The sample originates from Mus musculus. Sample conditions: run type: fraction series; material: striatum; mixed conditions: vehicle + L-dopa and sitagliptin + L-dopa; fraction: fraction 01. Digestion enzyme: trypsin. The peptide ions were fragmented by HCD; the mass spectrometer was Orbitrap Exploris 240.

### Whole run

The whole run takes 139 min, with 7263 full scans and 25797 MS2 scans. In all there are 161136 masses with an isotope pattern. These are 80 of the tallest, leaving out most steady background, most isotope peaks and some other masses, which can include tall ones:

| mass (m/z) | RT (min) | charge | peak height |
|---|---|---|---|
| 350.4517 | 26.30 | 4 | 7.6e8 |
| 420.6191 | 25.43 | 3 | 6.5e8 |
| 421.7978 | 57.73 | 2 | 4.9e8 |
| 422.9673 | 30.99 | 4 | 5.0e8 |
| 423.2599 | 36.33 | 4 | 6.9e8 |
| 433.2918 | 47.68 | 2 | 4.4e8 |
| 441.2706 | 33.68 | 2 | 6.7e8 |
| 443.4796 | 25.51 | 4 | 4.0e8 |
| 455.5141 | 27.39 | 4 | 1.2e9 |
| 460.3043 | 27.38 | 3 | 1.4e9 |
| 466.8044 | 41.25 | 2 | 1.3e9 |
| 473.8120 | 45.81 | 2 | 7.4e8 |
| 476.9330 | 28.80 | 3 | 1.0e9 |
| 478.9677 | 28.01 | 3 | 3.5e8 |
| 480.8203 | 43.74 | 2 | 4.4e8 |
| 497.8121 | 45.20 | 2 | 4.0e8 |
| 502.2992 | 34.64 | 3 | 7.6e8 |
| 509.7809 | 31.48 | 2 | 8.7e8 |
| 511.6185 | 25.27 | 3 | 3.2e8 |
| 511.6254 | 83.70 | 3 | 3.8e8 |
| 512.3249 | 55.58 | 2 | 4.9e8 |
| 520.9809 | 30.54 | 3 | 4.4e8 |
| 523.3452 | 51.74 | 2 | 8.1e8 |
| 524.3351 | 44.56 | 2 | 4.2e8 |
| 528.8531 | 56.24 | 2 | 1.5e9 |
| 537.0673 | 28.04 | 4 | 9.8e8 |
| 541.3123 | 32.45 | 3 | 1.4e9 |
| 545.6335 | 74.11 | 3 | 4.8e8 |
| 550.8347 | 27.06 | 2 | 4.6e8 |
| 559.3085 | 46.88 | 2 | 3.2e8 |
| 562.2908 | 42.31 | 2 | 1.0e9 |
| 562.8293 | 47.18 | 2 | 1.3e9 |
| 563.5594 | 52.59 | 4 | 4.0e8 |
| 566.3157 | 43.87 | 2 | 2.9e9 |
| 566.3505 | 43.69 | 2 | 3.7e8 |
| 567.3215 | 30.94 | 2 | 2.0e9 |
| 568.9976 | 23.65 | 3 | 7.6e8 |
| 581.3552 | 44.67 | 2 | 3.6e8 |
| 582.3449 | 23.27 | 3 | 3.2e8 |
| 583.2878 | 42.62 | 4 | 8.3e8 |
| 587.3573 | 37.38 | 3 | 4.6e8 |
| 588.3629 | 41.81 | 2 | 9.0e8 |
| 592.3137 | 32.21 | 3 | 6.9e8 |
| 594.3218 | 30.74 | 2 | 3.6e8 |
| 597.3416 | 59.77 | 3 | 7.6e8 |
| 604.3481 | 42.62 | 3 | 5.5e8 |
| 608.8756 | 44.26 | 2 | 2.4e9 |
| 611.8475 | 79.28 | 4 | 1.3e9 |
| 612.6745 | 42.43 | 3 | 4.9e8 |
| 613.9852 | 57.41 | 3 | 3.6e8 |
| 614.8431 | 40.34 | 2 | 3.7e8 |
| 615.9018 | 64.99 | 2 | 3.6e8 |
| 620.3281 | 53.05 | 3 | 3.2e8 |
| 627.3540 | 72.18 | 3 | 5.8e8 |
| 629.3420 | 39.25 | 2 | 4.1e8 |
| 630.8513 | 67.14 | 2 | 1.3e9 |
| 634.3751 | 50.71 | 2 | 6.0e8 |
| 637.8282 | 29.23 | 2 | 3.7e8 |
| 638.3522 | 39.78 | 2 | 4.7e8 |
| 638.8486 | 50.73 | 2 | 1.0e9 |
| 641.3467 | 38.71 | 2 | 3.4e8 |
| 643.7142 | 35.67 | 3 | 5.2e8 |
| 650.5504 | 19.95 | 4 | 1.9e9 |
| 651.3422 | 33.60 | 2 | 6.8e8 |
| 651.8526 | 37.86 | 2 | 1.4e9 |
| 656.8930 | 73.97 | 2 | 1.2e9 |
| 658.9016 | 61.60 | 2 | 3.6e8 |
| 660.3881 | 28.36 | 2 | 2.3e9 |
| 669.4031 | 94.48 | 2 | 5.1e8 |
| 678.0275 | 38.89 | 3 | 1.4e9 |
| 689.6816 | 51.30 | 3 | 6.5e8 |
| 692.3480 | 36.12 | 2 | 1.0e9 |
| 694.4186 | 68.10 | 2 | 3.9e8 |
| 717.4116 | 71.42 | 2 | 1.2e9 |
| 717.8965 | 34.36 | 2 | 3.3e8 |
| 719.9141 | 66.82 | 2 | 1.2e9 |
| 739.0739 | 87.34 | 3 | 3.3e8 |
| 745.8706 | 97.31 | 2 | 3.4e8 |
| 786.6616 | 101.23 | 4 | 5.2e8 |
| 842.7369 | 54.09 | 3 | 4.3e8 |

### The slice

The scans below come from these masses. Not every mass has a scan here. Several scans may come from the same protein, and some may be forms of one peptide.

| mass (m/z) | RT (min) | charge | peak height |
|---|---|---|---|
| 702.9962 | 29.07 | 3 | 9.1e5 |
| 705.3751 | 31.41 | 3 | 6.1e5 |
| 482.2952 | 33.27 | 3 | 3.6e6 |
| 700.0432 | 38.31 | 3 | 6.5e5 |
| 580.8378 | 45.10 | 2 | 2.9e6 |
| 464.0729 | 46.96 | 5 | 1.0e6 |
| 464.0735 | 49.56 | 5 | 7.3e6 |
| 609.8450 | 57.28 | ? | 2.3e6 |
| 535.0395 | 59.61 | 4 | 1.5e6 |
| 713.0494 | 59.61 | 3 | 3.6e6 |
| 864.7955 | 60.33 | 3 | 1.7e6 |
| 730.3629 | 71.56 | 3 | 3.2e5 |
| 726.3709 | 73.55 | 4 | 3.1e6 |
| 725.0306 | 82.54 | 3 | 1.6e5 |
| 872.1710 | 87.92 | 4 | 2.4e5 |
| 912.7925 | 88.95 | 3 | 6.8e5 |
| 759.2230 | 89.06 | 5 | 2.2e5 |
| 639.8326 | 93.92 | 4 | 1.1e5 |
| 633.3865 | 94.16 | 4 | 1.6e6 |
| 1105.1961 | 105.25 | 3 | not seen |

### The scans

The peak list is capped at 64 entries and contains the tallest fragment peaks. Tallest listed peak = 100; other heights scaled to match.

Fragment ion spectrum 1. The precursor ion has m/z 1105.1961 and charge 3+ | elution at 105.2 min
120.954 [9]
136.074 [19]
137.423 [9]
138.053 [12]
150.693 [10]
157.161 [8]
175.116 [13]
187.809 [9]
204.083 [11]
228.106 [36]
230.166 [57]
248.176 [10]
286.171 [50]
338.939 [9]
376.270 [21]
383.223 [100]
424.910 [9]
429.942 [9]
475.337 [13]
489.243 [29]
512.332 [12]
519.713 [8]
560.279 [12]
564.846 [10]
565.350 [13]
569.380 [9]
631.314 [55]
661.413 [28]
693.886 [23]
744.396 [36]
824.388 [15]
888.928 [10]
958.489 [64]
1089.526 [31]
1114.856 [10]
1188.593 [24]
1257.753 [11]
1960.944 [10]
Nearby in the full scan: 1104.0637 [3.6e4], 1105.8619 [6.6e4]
Rank 1: [TMT6plex]-SGDAAIVDMVPGK[TMT6plex]PM[Oxidation]C[Carbamidomethyl]VESFSDYPPLG
Chance of being right: 0.70
Not ruled out: [TMT6plex]-SGDAAIVDMVP[Oxidation]GK[TMT6plex]PMC[Carbamidomethyl]VESFSDYPPLG, 0.20
The fragments leave the site open.
Assignments, taking the likeliest candidate: 286.171 -> y_3 +PLG | 383.223 -> y_4 +P | 489.243 -> b_3 +[TMT6plex]-SGD | 560.279 -> b_4 +A | 631.314 -> b_5 +A | 744.396 -> b_6 +I | 958.489 -> b_8 +VD | 1089.526 -> b_9 +M | 1188.593 -> b_10 +V | 512.332 -> internal PGK[TMT6plex] | 136.074 -> Y immonium | 230.166 -> cleaved tag

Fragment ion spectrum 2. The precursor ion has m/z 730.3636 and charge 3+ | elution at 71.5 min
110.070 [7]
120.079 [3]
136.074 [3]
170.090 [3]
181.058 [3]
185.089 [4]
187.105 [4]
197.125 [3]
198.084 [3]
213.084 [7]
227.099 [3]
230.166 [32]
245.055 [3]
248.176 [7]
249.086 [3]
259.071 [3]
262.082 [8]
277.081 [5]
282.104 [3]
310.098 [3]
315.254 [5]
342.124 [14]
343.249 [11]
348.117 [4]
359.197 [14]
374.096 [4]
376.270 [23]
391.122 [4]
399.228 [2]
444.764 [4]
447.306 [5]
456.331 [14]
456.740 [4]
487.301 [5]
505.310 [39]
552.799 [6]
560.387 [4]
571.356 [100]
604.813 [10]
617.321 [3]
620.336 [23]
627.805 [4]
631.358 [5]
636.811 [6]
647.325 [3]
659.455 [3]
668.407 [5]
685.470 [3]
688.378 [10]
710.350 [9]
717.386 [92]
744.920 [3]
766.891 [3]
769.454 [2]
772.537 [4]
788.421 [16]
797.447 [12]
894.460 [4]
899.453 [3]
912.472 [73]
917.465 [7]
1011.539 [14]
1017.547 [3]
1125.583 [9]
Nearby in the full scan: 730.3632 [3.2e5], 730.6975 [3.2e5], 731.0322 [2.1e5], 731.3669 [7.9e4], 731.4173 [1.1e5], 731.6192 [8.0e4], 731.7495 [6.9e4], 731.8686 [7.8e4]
Rank 1: [TMT6plex]-LLDPEDVNM[Oxidation]EAPDEK[TMT6plex]
Chance of being right: 0.99
Assignments: 376.270 -> y_1 +K[TMT6plex] | 505.310 -> y_2 +E | 620.336 -> y_3 +D | 717.386 -> y_4 +P | 359.197 -> y_4^2 | 788.421 -> y_5 +A | 917.465 -> y_6 +E | 343.249 -> b_1 +[TMT6plex]-L | 456.331 -> b_2 +L | 571.356 -> b_3 +D | 668.407 -> b_4 +P | 797.447 -> b_5 +E | 912.472 -> b_6 +D | 1011.539 -> b_7 +V | 1125.583 -> b_8 +N | 487.301 -> y_2-18 | 899.453 -> y_6-18 | 894.460 -> b_6-18 | 315.254 -> a_1 | 769.454 -> a_5 | 185.089 -> internal DP-28 | 213.084 -> internal DP | 227.099 -> internal PE | 249.086 -> internal M[Oxidation]E-28 | 259.071 -> internal M[Oxidation]E-18 | 262.082 -> internal NM[Oxidation] | 277.081 -> internal M[Oxidation]E | 342.124 -> internal DPE | 348.117 -> internal M[Oxidation]EA | 391.122 -> internal NM[Oxidation]E | 230.166 -> cleaved tag

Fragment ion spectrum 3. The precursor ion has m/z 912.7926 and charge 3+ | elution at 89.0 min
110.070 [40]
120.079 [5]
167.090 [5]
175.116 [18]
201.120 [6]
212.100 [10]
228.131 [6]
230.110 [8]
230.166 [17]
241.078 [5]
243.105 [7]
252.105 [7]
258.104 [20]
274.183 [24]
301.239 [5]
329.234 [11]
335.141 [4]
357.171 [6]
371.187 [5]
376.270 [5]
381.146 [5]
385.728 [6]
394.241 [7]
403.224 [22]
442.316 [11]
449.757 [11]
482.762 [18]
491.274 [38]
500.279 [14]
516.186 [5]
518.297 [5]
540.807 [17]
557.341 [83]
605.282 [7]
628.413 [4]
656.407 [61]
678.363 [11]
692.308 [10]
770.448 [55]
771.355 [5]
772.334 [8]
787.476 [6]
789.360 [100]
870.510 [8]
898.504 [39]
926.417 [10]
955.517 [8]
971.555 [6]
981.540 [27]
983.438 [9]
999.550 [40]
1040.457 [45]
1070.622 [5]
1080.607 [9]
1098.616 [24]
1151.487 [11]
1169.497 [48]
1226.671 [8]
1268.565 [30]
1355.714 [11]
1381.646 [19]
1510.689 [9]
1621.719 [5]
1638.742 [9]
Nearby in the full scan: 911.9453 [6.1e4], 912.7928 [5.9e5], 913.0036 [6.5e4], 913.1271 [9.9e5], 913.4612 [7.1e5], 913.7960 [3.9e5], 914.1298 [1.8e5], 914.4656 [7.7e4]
Rank 1: [TMT6plex]-VLDVNQTVQELVEGGHPSSDEVR
Chance of being right: 0.99
Assignments: 175.116 -> y_1 +R | 274.183 -> y_2 +V | 403.224 -> y_3 +E | 605.282 -> y_5 +SD | 692.308 -> y_6 +S | 789.360 -> y_7 +P | 926.417 -> y_8 +H | 983.438 -> y_9 +G | 1040.457 -> y_10 +G | 1169.497 -> y_11 +E | 1268.565 -> y_12 +V | 1381.646 -> y_13 +L | 1510.689 -> y_14 +E | 1638.742 -> y_15 +Q | 329.234 -> b_1 +[TMT6plex]-V | 442.316 -> b_2 +L | 557.341 -> b_3 +D | 656.407 -> b_4 +V | 770.448 -> b_5 +N | 898.504 -> b_6 +Q | 999.550 -> b_7 +T | 1098.616 -> b_8 +V | 1226.671 -> b_9 +Q | 1355.714 -> b_10 +E | 771.355 -> y_7-18 | 772.334 -> y_7-17 | 1151.487 -> y_11-18 | 1621.719 -> y_15-17 | 981.540 -> b_7-18 | 1080.607 -> b_8-18 | 301.239 -> a_1 | 628.413 -> a_4 | 870.510 -> a_6 | 971.555 -> a_7 | 1070.622 -> a_8 | 201.120 -> internal TV | 212.100 -> internal QT-18 | 228.131 -> internal VQ | 230.110 -> internal QT | 243.105 -> internal NQ | 252.105 -> internal GGH | 258.104 -> internal QE | 357.171 -> internal VQE | 371.187 -> internal QEL | 381.146 -> internal EGGH | 516.186 -> internal PSSDE | 110.070 -> H immonium | 230.166 -> cleaved tag

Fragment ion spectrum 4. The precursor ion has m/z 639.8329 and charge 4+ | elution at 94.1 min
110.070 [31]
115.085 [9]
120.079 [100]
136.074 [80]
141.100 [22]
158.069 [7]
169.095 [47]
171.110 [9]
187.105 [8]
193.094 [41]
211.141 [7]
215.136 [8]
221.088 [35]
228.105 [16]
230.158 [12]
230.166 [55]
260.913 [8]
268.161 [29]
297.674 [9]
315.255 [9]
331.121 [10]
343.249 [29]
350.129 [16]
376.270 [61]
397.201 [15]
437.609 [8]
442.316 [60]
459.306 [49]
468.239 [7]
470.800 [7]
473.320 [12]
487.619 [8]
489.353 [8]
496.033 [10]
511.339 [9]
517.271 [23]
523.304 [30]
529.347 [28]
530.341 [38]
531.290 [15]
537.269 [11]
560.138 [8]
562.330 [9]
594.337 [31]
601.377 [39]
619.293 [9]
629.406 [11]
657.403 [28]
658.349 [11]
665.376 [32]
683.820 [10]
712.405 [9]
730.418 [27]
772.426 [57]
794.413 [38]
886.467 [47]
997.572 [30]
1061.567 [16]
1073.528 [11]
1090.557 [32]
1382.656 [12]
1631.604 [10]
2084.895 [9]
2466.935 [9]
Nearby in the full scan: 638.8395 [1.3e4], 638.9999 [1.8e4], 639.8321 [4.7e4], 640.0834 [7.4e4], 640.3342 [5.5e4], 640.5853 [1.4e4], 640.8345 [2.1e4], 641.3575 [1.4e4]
Rank 1: [TMT6plex]-LVSQDNFGYELPAVEAAM[Oxidation]K[TMT6plex]
Chance of being right: 0.99
Assignments: 376.270 -> y_1 +K[TMT6plex] | 523.304 -> y_2 +M[Oxidation] | 594.337 -> y_3 +A | 297.674 -> y_3^2 | 665.376 -> y_4 +A | 794.413 -> y_5 +E | 1061.567 -> y_8 +PAV | 531.290 -> y_8^2 | 343.249 -> b_1 +[TMT6plex]-L | 442.316 -> b_2 +V | 529.347 -> b_3 +S | 657.403 -> b_4 +Q | 772.426 -> b_5 +D | 886.467 -> b_6 +N | 1090.557 -> b_8 +FG | 1382.656 -> b_10 +YE | 459.306 -> y_2-64 | 530.341 -> y_3-64 | 601.377 -> y_4-64 | 730.418 -> y_5-64 | 997.572 -> y_8-64 | 511.339 -> b_3-18 | 1073.528 -> b_8-17 | 315.255 -> a_1 | 629.406 -> a_4 | 141.100 -> internal PA-28 | 169.095 -> internal PA | 171.110 -> internal AV | 187.105 -> internal VS | 193.094 -> internal GY-28 | 211.141 -> internal LP | 221.088 -> internal GY | 268.161 -> internal PAV | 331.121 -> internal SQD | 350.129 -> internal GYE | 397.201 -> internal PAVE | 468.239 -> internal PAVEA | 120.079 -> F immonium | 136.074 -> Y immonium | 230.166 -> cleaved tag

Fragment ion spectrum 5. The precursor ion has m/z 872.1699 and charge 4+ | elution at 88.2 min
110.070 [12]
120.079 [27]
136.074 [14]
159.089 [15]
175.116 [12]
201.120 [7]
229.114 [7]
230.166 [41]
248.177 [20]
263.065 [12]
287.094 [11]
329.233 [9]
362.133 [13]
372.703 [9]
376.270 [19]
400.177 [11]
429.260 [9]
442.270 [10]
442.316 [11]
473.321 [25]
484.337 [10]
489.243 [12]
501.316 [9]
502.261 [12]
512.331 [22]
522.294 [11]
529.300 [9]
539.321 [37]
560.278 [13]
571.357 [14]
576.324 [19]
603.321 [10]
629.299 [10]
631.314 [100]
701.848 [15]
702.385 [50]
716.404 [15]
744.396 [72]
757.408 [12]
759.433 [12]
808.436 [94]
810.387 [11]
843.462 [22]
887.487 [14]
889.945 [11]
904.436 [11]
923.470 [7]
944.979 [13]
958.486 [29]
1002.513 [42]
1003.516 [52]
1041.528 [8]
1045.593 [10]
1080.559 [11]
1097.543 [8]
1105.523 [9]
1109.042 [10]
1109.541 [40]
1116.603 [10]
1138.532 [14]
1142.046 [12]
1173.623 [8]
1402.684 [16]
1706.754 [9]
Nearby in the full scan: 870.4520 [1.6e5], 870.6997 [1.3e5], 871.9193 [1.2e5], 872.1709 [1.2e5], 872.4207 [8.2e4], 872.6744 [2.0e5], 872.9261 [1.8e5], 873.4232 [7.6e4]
Rank 1: [TMT6plex]-SGDAAIVDM[Oxidation]VPGK[TMT6plex]PM[Oxidation]C[Carbamidomethyl]VESFSDYPPLGR
Chance of being right: 0.90
Assignments: 175.116 -> y_1 +R | 442.270 -> y_4 +PLG | 539.321 -> y_5 +P | 702.385 -> y_6 +Y | 904.436 -> y_8 +SD | 1138.532 -> y_10 +SF | 489.243 -> b_3 +[TMT6plex]-SGD | 560.278 -> b_4 +A | 631.314 -> b_5 +A | 744.396 -> b_6 +I | 843.462 -> b_7 +V | 958.486 -> b_8 +D | 1105.523 -> b_9 +M[Oxidation] | 522.294 -> y_5-17 | 1706.754 -> y_15-64 | 1041.528 -> b_9-64 | 603.321 -> a_5 | 716.404 -> a_6 | 362.133 -> internal VDM[Oxidation] | 512.331 -> internal PGK[TMT6plex] | 120.079 -> F immonium | 136.074 -> Y immonium | 230.166 -> cleaved tag

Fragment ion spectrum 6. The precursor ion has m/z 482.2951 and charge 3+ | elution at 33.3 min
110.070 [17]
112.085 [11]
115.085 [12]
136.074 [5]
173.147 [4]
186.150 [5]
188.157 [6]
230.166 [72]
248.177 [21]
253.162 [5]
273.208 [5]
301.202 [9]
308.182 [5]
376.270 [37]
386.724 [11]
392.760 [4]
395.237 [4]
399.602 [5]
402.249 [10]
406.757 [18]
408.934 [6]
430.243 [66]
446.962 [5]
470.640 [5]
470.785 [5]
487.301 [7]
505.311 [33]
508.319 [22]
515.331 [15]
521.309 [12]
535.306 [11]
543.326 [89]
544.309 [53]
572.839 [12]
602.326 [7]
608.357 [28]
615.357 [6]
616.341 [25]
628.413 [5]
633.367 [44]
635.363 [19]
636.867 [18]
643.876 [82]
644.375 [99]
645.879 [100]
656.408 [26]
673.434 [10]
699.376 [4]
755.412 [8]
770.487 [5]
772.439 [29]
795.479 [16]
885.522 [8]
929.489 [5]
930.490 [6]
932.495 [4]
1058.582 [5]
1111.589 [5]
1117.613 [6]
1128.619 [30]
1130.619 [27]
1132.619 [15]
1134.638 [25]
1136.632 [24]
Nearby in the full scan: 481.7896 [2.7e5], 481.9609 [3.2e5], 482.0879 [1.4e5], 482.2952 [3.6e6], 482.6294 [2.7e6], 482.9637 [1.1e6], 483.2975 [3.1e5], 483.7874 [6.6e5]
Rank 1: [TMT6plex]-AELIRQEK[TMT6plex]
Chance of being right: 0.99
Assignments: 376.270 -> y_1 +K[TMT6plex] | 505.311 -> y_2 +E | 253.162 -> y_2^2 | 633.367 -> y_3 +Q | 395.237 -> y_4^2 +R | 508.319 -> y_6^2 +LI | 572.839 -> y_7^2 +E | 301.202 -> b_1 +[TMT6plex]-A | 430.243 -> b_2 +E | 543.326 -> b_3 +L | 656.408 -> b_4 +I | 406.757 -> b_5^2 +R | 470.785 -> b_6^2 +Q | 535.306 -> b_7^2 +E | 487.301 -> y_2-18 | 615.357 -> y_3-18 | 616.341 -> y_3-17 | 308.182 -> y_3-18^2 | 772.439 -> y_4-17 | 386.724 -> y_4-17^2 | 885.522 -> y_5-17 | 795.479 -> b_5-17 | 273.208 -> a_1 | 402.249 -> a_2 | 515.331 -> a_3 | 628.413 -> a_4 | 112.085 -> R-17 immonium | 230.166 -> cleaved tag

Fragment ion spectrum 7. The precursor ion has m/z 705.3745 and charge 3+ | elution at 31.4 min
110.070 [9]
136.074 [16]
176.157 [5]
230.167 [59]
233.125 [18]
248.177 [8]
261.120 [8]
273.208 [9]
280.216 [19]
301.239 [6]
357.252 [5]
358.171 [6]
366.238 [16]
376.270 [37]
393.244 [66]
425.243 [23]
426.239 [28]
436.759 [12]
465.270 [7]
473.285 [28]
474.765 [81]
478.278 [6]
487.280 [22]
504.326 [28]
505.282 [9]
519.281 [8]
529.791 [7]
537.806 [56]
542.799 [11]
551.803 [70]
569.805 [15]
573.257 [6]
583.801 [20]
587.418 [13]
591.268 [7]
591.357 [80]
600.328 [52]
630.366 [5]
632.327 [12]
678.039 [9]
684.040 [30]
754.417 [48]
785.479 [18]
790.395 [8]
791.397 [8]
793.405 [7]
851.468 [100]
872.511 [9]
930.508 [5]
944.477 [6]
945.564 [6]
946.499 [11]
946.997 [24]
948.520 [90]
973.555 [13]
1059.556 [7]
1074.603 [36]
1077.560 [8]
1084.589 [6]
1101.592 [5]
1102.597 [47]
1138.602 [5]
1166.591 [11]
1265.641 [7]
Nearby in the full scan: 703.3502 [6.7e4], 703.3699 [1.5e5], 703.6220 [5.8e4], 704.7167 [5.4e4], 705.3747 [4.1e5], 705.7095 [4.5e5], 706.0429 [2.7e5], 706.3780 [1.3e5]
Rank 1: [TMT6plex]-K[TMT6plex]M[Oxidation]DSTEPPYSQK[TMT6plex]
Chance of being right: 0.99
Assignments: 376.270 -> y_1 +K[TMT6plex] | 504.326 -> y_2 +Q | 591.357 -> y_3 +S | 754.417 -> y_4 +Y | 851.468 -> y_5 +P | 426.239 -> y_5^2 | 948.520 -> y_6 +P | 474.765 -> y_6^2 | 1077.560 -> y_7 +E | 1265.641 -> y_9 +ST | 587.418 -> b_1 +[TMT6plex]-K[TMT6plex] | 425.243 -> b_3^2 +M[Oxidation]D | 519.281 -> b_5^2 +ST | 1166.591 -> b_6 +E | 583.801 -> b_6^2 | 632.327 -> b_7^2 +P | 930.508 -> y_6-18 | 1059.556 -> y_7-18 | 785.479 -> b_3-64 | 872.511 -> b_4-64 | 973.555 -> b_5-64 | 1102.597 -> b_6-64 | 1138.602 -> a_6 | 684.040 -> precursor-64^3 | 233.125 -> internal PY-28 | 261.120 -> internal PY | 358.171 -> internal PPY | 573.257 -> internal PPYSQ | 136.074 -> Y immonium | 230.167 -> cleaved tag

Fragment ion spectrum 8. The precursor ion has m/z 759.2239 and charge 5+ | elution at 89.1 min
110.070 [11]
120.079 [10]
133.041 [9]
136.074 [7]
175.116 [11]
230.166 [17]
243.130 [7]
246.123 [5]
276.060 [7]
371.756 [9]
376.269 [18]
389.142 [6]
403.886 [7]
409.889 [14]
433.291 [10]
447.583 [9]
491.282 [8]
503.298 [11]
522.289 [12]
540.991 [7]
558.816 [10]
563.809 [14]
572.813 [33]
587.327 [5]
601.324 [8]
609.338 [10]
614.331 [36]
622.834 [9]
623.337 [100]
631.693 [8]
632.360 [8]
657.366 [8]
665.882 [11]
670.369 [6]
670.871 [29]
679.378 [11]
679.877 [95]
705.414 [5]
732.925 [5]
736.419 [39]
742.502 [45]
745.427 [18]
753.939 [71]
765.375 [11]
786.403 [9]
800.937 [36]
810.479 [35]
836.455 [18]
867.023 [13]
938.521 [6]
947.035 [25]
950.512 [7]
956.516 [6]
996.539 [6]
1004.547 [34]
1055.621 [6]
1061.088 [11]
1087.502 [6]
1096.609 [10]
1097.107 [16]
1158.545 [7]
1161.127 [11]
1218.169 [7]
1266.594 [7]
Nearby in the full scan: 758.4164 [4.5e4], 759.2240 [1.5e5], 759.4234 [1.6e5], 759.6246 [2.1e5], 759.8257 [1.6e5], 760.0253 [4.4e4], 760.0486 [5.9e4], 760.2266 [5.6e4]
Rank 1: [TMT6plex]-K[TMT6plex]DGSAS[Dehydrated]GTTLLEALDC[Carbamidomethyl]ILPPTRPTDK[TMT6plex]PLR
Chance of being right: 0.35
Not ruled out: [TMT6plex]-K[TMT6plex]DGS[Dehydrated]ASGTTLLEALDC[Carbamidomethyl]ILPPTRPTDK[TMT6plex]PLR, 0.35; [TMT6plex]-K[TMT6plex]D[Dehydrated]GSASGTTLLEALDC[Carbamidomethyl]ILPPTRPTDK[TMT6plex]PLR, 0.15
The fragments leave the site open.
Assignments, taking the likeliest candidate: 175.116 -> y_1 +R | 742.502 -> y_4 +K[TMT6plex]PL | 371.756 -> y_4^2 | 1055.621 -> y_7 +PTD | 705.414 -> y_10^2 +PTR | 753.939 -> y_11^2 +P | 810.479 -> y_12^2 +L | 867.023 -> y_13^2 +I | 947.035 -> y_14^2 +C[Carbamidomethyl] | 631.693 -> y_14^3 | 1004.547 -> y_15^2 +D | 1061.088 -> y_16^2 +L | 1096.609 -> y_17^2 +A | 1161.127 -> y_18^2 +E | 522.289 -> b_7^2 | 572.813 -> b_8^2 +T | 623.337 -> b_9^2 +T | 679.877 -> b_10^2 +L | 736.419 -> b_11^2 +L | 800.937 -> b_12^2 +E | 836.455 -> b_13^2 +A | 950.512 -> b_15^2 +LD | 745.427 -> y_11-17^2 | 938.521 -> y_14-17^2 | 563.809 -> b_8-18^2 | 614.331 -> b_9-18^2 | 670.871 -> b_10-18^2 | 243.130 -> internal LE | 276.060 -> internal DC[Carbamidomethyl] | 389.142 -> internal LDC[Carbamidomethyl] | 133.041 -> C(cam) immonium | 230.166 -> cleaved tag | 1097.107 -> y_17^2 13C

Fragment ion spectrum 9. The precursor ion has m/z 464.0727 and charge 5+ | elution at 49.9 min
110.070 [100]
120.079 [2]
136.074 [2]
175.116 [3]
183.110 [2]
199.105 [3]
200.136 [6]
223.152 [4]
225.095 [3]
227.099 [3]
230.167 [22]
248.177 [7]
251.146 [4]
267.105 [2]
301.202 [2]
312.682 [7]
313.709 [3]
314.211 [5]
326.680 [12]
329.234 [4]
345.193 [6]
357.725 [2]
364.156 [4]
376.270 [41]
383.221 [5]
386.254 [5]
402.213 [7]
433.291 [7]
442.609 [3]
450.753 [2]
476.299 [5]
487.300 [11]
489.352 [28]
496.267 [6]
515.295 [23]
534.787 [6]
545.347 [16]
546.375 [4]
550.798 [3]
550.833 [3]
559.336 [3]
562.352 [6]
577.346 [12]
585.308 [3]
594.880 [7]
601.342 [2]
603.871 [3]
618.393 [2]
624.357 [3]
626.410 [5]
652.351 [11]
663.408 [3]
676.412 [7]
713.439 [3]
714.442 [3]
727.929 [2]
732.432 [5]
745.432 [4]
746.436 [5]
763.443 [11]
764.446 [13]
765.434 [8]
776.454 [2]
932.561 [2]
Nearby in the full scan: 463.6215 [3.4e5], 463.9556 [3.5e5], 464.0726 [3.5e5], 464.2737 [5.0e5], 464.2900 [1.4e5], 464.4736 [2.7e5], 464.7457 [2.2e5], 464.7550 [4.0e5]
Rank 1: [TMT6plex]-N[Deamidated]GLHLPEHVK[TMT6plex]NEIK[TMT6plex]
Chance of being right: 0.99
Assignments: 376.270 -> y_1 +K[TMT6plex] | 489.352 -> y_2 +I | 618.393 -> y_3 +E | 732.432 -> y_4 +N | 545.347 -> y_5^2 +K[TMT6plex] | 594.880 -> y_6^2 +V | 663.408 -> y_7^2 +H | 442.609 -> y_7^3 | 727.929 -> y_8^2 +E | 776.454 -> y_9^2 +P | 345.193 -> b_1 +[TMT6plex]-N[Deamidated] | 402.213 -> b_2 +G | 515.295 -> b_3 +L | 652.351 -> b_4 +H | 326.680 -> b_4^2 | 765.434 -> b_5 +L | 383.221 -> b_5^2 | 496.267 -> b_7^2 +PE | 487.300 -> a_3 | 624.357 -> a_4 | 199.105 -> internal PE-28 | 223.152 -> internal LH-28 | 227.099 -> internal PE | 251.146 -> internal LH | 267.105 -> internal EH | 364.156 -> internal PEH | 601.342 -> internal K[TMT6plex]NE | 110.070 -> H immonium | 230.167 -> cleaved tag

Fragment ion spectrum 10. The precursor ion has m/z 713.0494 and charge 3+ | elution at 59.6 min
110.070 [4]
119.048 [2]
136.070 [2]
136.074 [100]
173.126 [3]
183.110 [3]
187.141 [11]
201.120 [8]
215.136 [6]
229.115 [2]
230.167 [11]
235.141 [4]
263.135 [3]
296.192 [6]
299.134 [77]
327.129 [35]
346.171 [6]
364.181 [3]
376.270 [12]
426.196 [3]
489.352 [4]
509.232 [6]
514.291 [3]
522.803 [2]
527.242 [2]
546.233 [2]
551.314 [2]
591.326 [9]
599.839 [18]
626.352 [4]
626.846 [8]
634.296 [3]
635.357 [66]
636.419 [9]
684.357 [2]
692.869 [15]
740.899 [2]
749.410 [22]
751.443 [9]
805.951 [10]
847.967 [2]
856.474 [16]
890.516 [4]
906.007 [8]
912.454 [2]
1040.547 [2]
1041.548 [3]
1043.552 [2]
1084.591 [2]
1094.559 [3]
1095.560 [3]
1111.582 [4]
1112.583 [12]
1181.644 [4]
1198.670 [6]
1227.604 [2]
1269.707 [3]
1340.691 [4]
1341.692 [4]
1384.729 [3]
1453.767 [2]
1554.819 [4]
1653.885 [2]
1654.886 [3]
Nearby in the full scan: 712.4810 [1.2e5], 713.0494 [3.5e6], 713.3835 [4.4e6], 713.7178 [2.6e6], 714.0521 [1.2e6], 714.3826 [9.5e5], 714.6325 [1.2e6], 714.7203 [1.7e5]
Rank 1: YYVTIIDAPGHRDFIK[TMT6plex]
Chance of being right: 0.99
Assignments: 376.270 -> y_1 +K[TMT6plex] | 489.352 -> y_2 +I | 636.419 -> y_3 +F | 751.443 -> y_4 +D | 522.803 -> y_6^2 +HR | 551.314 -> y_7^2 +G | 1198.670 -> y_8 +P | 599.839 -> y_8^2 | 1269.707 -> y_9 +A | 635.357 -> y_9^2 | 1384.729 -> y_10 +D | 692.869 -> y_10^2 | 749.410 -> y_11^2 +I | 805.951 -> y_12^2 +I | 856.474 -> y_13^2 +T | 906.007 -> y_14^2 +V | 327.129 -> b_2 +YY | 426.196 -> b_3 +V | 527.242 -> b_4 +T | 890.516 -> y_5-17 | 514.291 -> y_6-17^2 | 1084.591 -> y_7-17 | 1181.644 -> y_8-17 | 591.326 -> y_8-17^2 | 626.352 -> y_9-18^2 | 626.846 -> y_9-17^2 | 684.357 -> y_10-17^2 | 740.899 -> y_11-17^2 | 847.967 -> y_13-17^2 | 509.232 -> b_4-18 | 299.134 -> a_2 | 173.126 -> internal VT-28 | 183.110 -> internal VT-18 | 187.141 -> internal TI-28 | 201.120 -> internal VT | 215.136 -> internal TI | 229.115 -> internal ID | 235.141 -> internal YV-28 | 263.135 -> internal YV | 346.171 -> internal YVT-18 | 364.181 -> internal YVT | 110.070 -> H immonium | 136.074 -> Y immonium | 230.167 -> cleaved tag

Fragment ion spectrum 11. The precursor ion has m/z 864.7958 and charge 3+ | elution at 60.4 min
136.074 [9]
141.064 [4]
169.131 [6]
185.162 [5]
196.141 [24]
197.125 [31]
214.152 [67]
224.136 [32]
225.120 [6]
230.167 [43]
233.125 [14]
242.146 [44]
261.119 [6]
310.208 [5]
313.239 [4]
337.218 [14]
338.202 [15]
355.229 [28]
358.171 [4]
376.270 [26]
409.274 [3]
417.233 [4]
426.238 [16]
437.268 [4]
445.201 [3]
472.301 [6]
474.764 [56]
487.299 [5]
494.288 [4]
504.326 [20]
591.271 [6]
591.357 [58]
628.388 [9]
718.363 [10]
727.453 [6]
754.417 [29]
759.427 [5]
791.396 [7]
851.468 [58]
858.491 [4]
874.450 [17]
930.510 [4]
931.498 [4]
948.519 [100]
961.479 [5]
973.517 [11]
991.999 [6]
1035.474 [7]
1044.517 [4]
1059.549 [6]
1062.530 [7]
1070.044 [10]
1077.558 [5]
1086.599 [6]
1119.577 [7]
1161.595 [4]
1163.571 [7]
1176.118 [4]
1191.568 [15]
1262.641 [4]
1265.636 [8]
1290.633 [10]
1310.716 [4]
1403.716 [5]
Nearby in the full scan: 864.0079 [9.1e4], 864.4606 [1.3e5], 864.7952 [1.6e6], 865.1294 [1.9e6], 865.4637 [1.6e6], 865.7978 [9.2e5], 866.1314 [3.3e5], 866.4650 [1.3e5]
Relative to scan 7, this peptide measures about 478.26 Da heavier. Shared peaks include scan 7's y_3, y_4, y_5, y_5^2, y_6, y_6^2, y_7 and y_9.
Rank 1: QLIVGVNK[TMT6plex]MDSTEPPYSQK[TMT6plex]
Chance of being right: 0.99
Assignments: 376.270 -> y_1 +K[TMT6plex] | 504.326 -> y_2 +Q | 591.357 -> y_3 +S | 754.417 -> y_4 +Y | 851.468 -> y_5 +P | 426.238 -> y_5^2 | 948.519 -> y_6 +P | 474.764 -> y_6^2 | 1077.558 -> y_7 +E | 1265.636 -> y_9 +ST | 991.999 -> y_13^2 | 1070.044 -> y_15^2 +GV | 1119.577 -> y_16^2 +V | 1176.118 -> y_17^2 +I | 242.146 -> b_2 +QL | 355.229 -> b_3 +I | 487.299 -> y_2-17 | 417.233 -> y_5-18^2 | 930.510 -> y_6-18 | 931.498 -> y_6-17 | 1059.549 -> y_7-18 | 224.136 -> b_2-18 | 225.120 -> b_2-17 | 337.218 -> b_3-18 | 338.202 -> b_3-17 | 437.268 -> b_4-17 | 494.288 -> b_5-17 | 1310.716 -> b_10-17 | 214.152 -> a_2 | 233.125 -> internal PY-28 | 261.119 -> internal PY | 358.171 -> internal PPY | 445.201 -> internal PPYS | 472.301 -> internal NK[TMT6plex] | 628.388 -> internal GVNK[TMT6plex] | 718.363 -> internal NK[TMT6plex]MD | 136.074 -> Y immonium | 230.167 -> cleaved tag

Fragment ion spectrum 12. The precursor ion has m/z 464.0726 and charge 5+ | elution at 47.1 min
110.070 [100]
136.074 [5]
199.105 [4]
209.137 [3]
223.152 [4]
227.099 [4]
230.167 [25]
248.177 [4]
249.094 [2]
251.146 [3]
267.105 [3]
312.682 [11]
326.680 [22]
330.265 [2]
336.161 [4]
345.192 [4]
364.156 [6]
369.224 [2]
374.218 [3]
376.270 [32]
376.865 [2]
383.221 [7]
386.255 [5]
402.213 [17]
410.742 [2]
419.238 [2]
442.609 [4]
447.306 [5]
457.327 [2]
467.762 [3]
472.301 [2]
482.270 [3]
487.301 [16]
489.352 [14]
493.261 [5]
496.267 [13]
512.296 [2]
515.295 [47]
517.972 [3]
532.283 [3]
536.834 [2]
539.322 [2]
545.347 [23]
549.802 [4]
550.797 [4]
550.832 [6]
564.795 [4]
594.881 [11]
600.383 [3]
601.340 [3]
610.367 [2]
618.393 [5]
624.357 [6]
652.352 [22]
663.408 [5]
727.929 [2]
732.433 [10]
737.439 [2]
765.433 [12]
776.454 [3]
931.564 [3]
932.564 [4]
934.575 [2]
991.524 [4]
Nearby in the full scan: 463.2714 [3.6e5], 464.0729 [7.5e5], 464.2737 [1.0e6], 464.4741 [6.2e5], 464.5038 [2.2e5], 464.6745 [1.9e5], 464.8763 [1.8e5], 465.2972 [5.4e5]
The same precursor as scan 9, but 3 min earlier. The peaks in common include that scan's y_3, y_4, y_5^2, y_6^2, y_7^2, y_7^3, y_8^2 and y_9^2.
Rank 1: [TMT6plex]-N[Deamidated]GLHLPEHVK[TMT6plex]NEIK[TMT6plex]
Chance of being right: 0.99
Assignments: 376.270 -> y_1 +K[TMT6plex] | 489.352 -> y_2 +I | 618.393 -> y_3 +E | 732.433 -> y_4 +N | 545.347 -> y_5^2 +K[TMT6plex] | 594.881 -> y_6^2 +V | 663.408 -> y_7^2 +H | 442.609 -> y_7^3 | 727.929 -> y_8^2 +E | 776.454 -> y_9^2 +P | 517.972 -> y_9^3 | 345.192 -> b_1 +[TMT6plex]-N[Deamidated] | 402.213 -> b_2 +G | 515.295 -> b_3 +L | 652.352 -> b_4 +H | 326.680 -> b_4^2 | 765.433 -> b_5 +L | 383.221 -> b_5^2 | 991.524 -> b_7 +PE | 496.267 -> b_7^2 | 564.795 -> b_8^2 +H | 376.865 -> b_8^3 | 600.383 -> y_3-18 | 536.834 -> y_5-17^2 | 374.218 -> a_2 | 487.301 -> a_3 | 624.357 -> a_4 | 737.439 -> a_5 | 199.105 -> internal PE-28 | 223.152 -> internal LH-28 | 227.099 -> internal PE | 249.094 -> internal EH-18 | 251.146 -> internal LH | 267.105 -> internal EH | 364.156 -> internal PEH | 457.327 -> internal VK[TMT6plex] | 472.301 -> internal K[TMT6plex]N | 601.340 -> internal K[TMT6plex]NE | 110.070 -> H immonium | 230.167 -> cleaved tag

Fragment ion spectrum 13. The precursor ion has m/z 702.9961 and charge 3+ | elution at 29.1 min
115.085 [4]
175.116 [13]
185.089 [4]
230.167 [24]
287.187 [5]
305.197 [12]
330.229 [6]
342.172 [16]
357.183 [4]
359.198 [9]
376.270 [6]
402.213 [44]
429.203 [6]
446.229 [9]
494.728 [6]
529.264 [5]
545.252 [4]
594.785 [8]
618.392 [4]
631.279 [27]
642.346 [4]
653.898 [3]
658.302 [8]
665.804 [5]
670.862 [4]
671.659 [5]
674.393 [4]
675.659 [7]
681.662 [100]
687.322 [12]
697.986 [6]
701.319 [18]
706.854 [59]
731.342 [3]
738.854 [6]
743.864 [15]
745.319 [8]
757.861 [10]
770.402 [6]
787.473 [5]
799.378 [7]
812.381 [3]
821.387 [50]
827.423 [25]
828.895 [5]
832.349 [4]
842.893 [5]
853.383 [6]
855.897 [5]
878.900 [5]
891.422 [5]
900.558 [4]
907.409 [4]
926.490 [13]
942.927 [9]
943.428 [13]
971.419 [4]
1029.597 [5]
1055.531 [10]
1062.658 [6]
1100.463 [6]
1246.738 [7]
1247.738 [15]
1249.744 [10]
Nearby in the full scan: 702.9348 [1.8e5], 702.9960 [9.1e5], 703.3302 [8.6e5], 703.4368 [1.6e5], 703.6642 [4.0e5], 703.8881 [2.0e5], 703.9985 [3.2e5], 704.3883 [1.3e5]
Rank 1: [TMT6plex]-GN[Deamidated]GGDGGSREVGGALM[Oxidation]SPSR
Chance of being right: 0.99
Assignments: 175.116 -> y_1 +R | 359.198 -> y_3 +PS | 446.229 -> y_4 +S | 891.422 -> y_9 | 738.854 -> y_15^2 | 853.383 -> y_18^2 +GGD | 287.187 -> b_1 +[TMT6plex]-G | 402.213 -> b_2 +N[Deamidated] | 631.279 -> b_5 +GGD | 745.319 -> b_7 +GG | 832.349 -> b_8 +S | 494.728 -> b_9^2 +R | 665.804 -> b_13^2 | 701.319 -> b_14^2 +A | 757.861 -> b_15^2 +L | 342.172 -> y_3-17 | 429.203 -> y_4-17 | 529.264 -> y_5-64 | 642.346 -> y_6-64 | 770.402 -> y_8-64 | 827.423 -> y_9-64 | 926.490 -> y_10-64 | 1055.531 -> y_11-64 | 706.854 -> y_15-64^2 | 821.387 -> y_18-64^2 | 971.419 -> b_9-17 | 1100.463 -> b_10-17 | 681.662 -> precursor-64^3 | 230.167 -> cleaved tag

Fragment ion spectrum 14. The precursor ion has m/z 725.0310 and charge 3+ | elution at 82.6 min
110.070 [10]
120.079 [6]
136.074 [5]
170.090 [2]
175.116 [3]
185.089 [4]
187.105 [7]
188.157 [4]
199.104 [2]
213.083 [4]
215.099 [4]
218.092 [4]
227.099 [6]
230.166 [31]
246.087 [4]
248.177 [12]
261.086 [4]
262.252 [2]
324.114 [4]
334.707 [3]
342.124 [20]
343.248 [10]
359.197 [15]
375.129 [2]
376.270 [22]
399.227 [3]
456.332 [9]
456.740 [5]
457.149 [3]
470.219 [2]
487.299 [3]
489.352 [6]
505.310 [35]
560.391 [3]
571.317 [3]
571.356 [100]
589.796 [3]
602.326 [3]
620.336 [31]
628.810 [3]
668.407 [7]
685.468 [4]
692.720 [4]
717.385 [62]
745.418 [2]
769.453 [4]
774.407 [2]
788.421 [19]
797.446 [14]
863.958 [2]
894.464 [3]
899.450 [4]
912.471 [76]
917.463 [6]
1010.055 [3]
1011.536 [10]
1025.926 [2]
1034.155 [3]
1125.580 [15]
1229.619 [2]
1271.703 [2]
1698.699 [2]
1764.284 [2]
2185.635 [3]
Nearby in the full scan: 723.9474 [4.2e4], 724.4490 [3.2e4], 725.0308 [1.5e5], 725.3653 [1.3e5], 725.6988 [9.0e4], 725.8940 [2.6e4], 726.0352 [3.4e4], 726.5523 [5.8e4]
Against scan 2, this peptide measures about 16.00 Da lighter. The peaks in common include that scan's b_8, y_1, y_2, y_3, y_4, y_4^2, y_5 and y_6.
Rank 1: [TMT6plex]-LLDPEDVNMEAPDEK[TMT6plex]
Chance of being right: 0.99
Assignments: 376.270 -> y_1 +K[TMT6plex] | 505.310 -> y_2 +E | 620.336 -> y_3 +D | 717.385 -> y_4 +P | 359.197 -> y_4^2 | 788.421 -> y_5 +A | 917.463 -> y_6 +E | 343.248 -> b_1 +[TMT6plex]-L | 456.332 -> b_2 +L | 571.356 -> b_3 +D | 668.407 -> b_4 +P | 797.446 -> b_5 +E | 912.471 -> b_6 +D | 1011.536 -> b_7 +V | 1125.580 -> b_8 +N | 487.299 -> y_2-18 | 602.326 -> y_3-18 | 899.450 -> y_6-18 | 894.464 -> b_6-18 | 769.453 -> a_5 | 185.089 -> internal DP-28 | 187.105 -> internal DV-28 | 199.104 -> internal PE-28 | 213.083 -> internal DP | 215.099 -> internal DV | 218.092 -> internal NM-28 | 227.099 -> internal PE | 246.087 -> internal NM | 261.086 -> internal ME | 324.114 -> internal DPE-18 | 342.124 -> internal DPE | 375.129 -> internal NME | 457.149 -> internal DPED | 230.166 -> cleaved tag

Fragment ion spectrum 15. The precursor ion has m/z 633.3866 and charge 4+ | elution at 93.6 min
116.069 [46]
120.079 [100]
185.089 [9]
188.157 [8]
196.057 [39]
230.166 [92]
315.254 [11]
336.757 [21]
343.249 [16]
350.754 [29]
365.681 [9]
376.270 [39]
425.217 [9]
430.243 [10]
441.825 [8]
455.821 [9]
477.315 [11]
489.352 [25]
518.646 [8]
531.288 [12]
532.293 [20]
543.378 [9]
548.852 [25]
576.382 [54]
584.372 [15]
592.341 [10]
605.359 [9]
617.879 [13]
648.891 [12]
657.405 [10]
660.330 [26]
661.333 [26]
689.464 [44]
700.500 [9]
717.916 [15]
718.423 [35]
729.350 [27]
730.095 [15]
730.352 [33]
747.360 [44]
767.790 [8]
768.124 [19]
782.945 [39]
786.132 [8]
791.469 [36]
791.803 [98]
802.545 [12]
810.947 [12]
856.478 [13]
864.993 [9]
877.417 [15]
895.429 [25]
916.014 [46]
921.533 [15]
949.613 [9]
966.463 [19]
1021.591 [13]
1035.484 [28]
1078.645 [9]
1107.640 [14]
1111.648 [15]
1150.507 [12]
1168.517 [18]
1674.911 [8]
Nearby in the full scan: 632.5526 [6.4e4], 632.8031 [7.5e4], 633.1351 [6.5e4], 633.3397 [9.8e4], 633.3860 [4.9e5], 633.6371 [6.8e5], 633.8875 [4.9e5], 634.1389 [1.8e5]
Rank 1: [TMT6plex]-LK[TMT6plex]PLGEAEREFILSLK[TMT6plex]
Chance of being right: 0.99
Assignments: 376.270 -> y_1 +K[TMT6plex] | 489.352 -> y_2 +L | 576.382 -> y_3 +S | 689.464 -> y_4 +L | 802.545 -> y_5 +I | 949.613 -> y_6 +F | 1078.645 -> y_7 +E | 617.879 -> y_8^2 +R | 717.916 -> y_10^2 +AE | 810.947 -> y_12^2 +GE | 916.014 -> y_14^2 +PL | 730.095 -> y_15^3 +K[TMT6plex] | 343.249 -> b_1 +[TMT6plex]-L | 700.500 -> b_2 +K[TMT6plex] | 350.754 -> b_2^2 | 455.821 -> b_4^2 +PL | 548.852 -> b_6^2 +GE | 584.372 -> b_7^2 +A | 648.891 -> b_8^2 +E | 864.993 -> b_11^2 +REF | 921.533 -> b_12^2 +I | 1021.591 -> b_14^2 +LS | 718.423 -> b_9-17^2 | 782.945 -> b_10-17^2 | 856.478 -> b_11-17^2 | 315.254 -> a_1 | 120.079 -> F immonium | 230.166 -> cleaved tag

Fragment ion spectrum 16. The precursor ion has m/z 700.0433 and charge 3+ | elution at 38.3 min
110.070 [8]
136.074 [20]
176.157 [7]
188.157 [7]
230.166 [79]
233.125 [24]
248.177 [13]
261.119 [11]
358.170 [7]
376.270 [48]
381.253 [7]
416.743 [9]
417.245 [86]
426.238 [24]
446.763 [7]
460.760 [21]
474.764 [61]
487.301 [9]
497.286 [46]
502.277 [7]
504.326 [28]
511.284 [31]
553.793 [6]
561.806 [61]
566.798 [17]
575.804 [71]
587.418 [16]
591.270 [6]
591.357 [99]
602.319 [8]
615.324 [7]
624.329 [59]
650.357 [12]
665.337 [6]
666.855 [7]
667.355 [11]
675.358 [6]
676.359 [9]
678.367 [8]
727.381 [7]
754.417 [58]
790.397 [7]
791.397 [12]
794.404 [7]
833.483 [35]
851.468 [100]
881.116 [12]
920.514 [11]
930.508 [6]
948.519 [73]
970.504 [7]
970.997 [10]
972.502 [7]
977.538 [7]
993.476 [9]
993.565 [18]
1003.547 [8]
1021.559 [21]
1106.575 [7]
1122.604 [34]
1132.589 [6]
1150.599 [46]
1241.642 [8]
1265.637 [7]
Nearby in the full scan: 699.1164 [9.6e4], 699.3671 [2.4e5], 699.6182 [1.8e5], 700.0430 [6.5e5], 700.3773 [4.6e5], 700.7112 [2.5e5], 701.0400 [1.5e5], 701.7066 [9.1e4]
Relative to scan 7, this peptide measures about 15.99 Da lighter. Recurring here: that scan's y_2, y_3, y_4, y_5, y_5^2, y_6, y_6^2 and y_9. Shifted by that mass, divided by the ion's charge: that scan's b_3^2 to 417.245, b_5^2 to 511.284, b_6 to 1150.599, b_6^2 to 575.804, b_7^2 to 624.329.
Rank 1: [TMT6plex]-K[TMT6plex]MDSTEPPYSQK[TMT6plex]
Chance of being right: 0.99
Assignments: 376.270 -> y_1 +K[TMT6plex] | 504.326 -> y_2 +Q | 591.357 -> y_3 +S | 754.417 -> y_4 +Y | 851.468 -> y_5 +P | 426.238 -> y_5^2 | 948.519 -> y_6 +P | 474.764 -> y_6^2 | 1265.637 -> y_9 +STE | 587.418 -> b_1 +[TMT6plex]-K[TMT6plex] | 833.483 -> b_3 +MD | 417.245 -> b_3^2 | 920.514 -> b_4 +S | 460.760 -> b_4^2 | 1021.559 -> b_5 +T | 511.284 -> b_5^2 | 1150.599 -> b_6 +E | 575.804 -> b_6^2 | 624.329 -> b_7^2 +P | 487.301 -> y_2-17 | 930.508 -> y_6-18 | 1003.547 -> b_5-18 | 502.277 -> b_5-18^2 | 1132.589 -> b_6-18 | 566.798 -> b_6-18^2 | 615.324 -> b_7-18^2 | 993.565 -> a_5 | 1122.604 -> a_6 | 233.125 -> internal PY-28 | 261.119 -> internal PY | 358.170 -> internal PPY | 136.074 -> Y immonium | 230.166 -> cleaved tag

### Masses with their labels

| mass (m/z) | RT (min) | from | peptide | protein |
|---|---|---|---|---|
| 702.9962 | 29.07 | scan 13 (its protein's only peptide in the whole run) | [TMT6plex]-GN[Deamidated]GGDGGSREVGGALM[Oxidation]SPSR | C2cd4c (rests on one peptide) |
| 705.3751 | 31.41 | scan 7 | [TMT6plex]-K[TMT6plex]M[Oxidation]DSTEPPYSQK[TMT6plex] | Eef1a1 |
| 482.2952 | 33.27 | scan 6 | [TMT6plex]-AELIRQEK[TMT6plex] | Sptbn4 |
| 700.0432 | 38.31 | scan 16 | [TMT6plex]-K[TMT6plex]MDSTEPPYSQK[TMT6plex] | Eef1a1 |
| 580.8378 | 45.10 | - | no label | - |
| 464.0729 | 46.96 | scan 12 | [TMT6plex]-N[Deamidated]GLHLPEHVK[TMT6plex]NEIK[TMT6plex] | Nln |
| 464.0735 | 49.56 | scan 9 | [TMT6plex]-N[Deamidated]GLHLPEHVK[TMT6plex]NEIK[TMT6plex] | Nln |
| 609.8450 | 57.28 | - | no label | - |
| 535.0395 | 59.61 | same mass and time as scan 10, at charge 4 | YYVTIIDAPGHRDFIK[TMT6plex] | Eef1a1 |
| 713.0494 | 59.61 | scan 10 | YYVTIIDAPGHRDFIK[TMT6plex] | Eef1a1 |
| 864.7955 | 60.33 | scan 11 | QLIVGVNK[TMT6plex]MDSTEPPYSQK[TMT6plex] | Eef1a1 |
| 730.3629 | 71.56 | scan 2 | [TMT6plex]-LLDPEDVNM[Oxidation]EAPDEK[TMT6plex] | Sptbn4 |
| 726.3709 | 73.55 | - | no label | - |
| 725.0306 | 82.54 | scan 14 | [TMT6plex]-LLDPEDVNMEAPDEK[TMT6plex] | Sptbn4 |
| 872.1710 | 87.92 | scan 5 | [TMT6plex]-SGDAAIVDM[Oxidation]VPGK[TMT6plex]PM[Oxidation]C[Carbamidomethyl]VESFSDYPPLGR | Eef1a1 |
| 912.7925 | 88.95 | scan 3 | [TMT6plex]-VLDVNQTVQELVEGGHPSSDEVR | Sptbn4 |
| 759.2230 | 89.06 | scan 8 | [TMT6plex]-K[TMT6plex]DGSAS[Dehydrated]GTTLLEALDC[Carbamidomethyl]ILPPTRPTDK[TMT6plex]PLR (site uncertain) | Eef1a1 |
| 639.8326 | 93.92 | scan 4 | [TMT6plex]-LVSQDNFGYELPAVEAAM[Oxidation]K[TMT6plex] | Sptbn4 |
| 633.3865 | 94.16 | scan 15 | [TMT6plex]-LK[TMT6plex]PLGEAEREFILSLK[TMT6plex] | Nln |
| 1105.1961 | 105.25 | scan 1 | [TMT6plex]-SGDAAIVDMVPGK[TMT6plex]PM[Oxidation]C[Carbamidomethyl]VESFSDYPPLG (site uncertain) | Eef1a1 |

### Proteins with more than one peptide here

- Scans 1, 5, 7, 8, 10, 11 and 16: 6 peptides of Elongation factor 1-alpha 1 (Eef1a1, P10126). These scans cover residues 85-100, 147-165, 219-247 and 396-423 of its 462 residues.
- Scans 2, 3, 4, 6 and 14: 4 peptides of Spectrin beta chain (Sptbn4, Q8VIE5). These scans cover residues 258-272, 420-427, 452-470 and 933-955 of its 2561 residues.
- Scans 9, 12 and 15: 2 peptides of Neurolysin, mitochondrial (Nln, Q91YP2). These scans cover residues 176-189 and 326-341 of its 704 residues.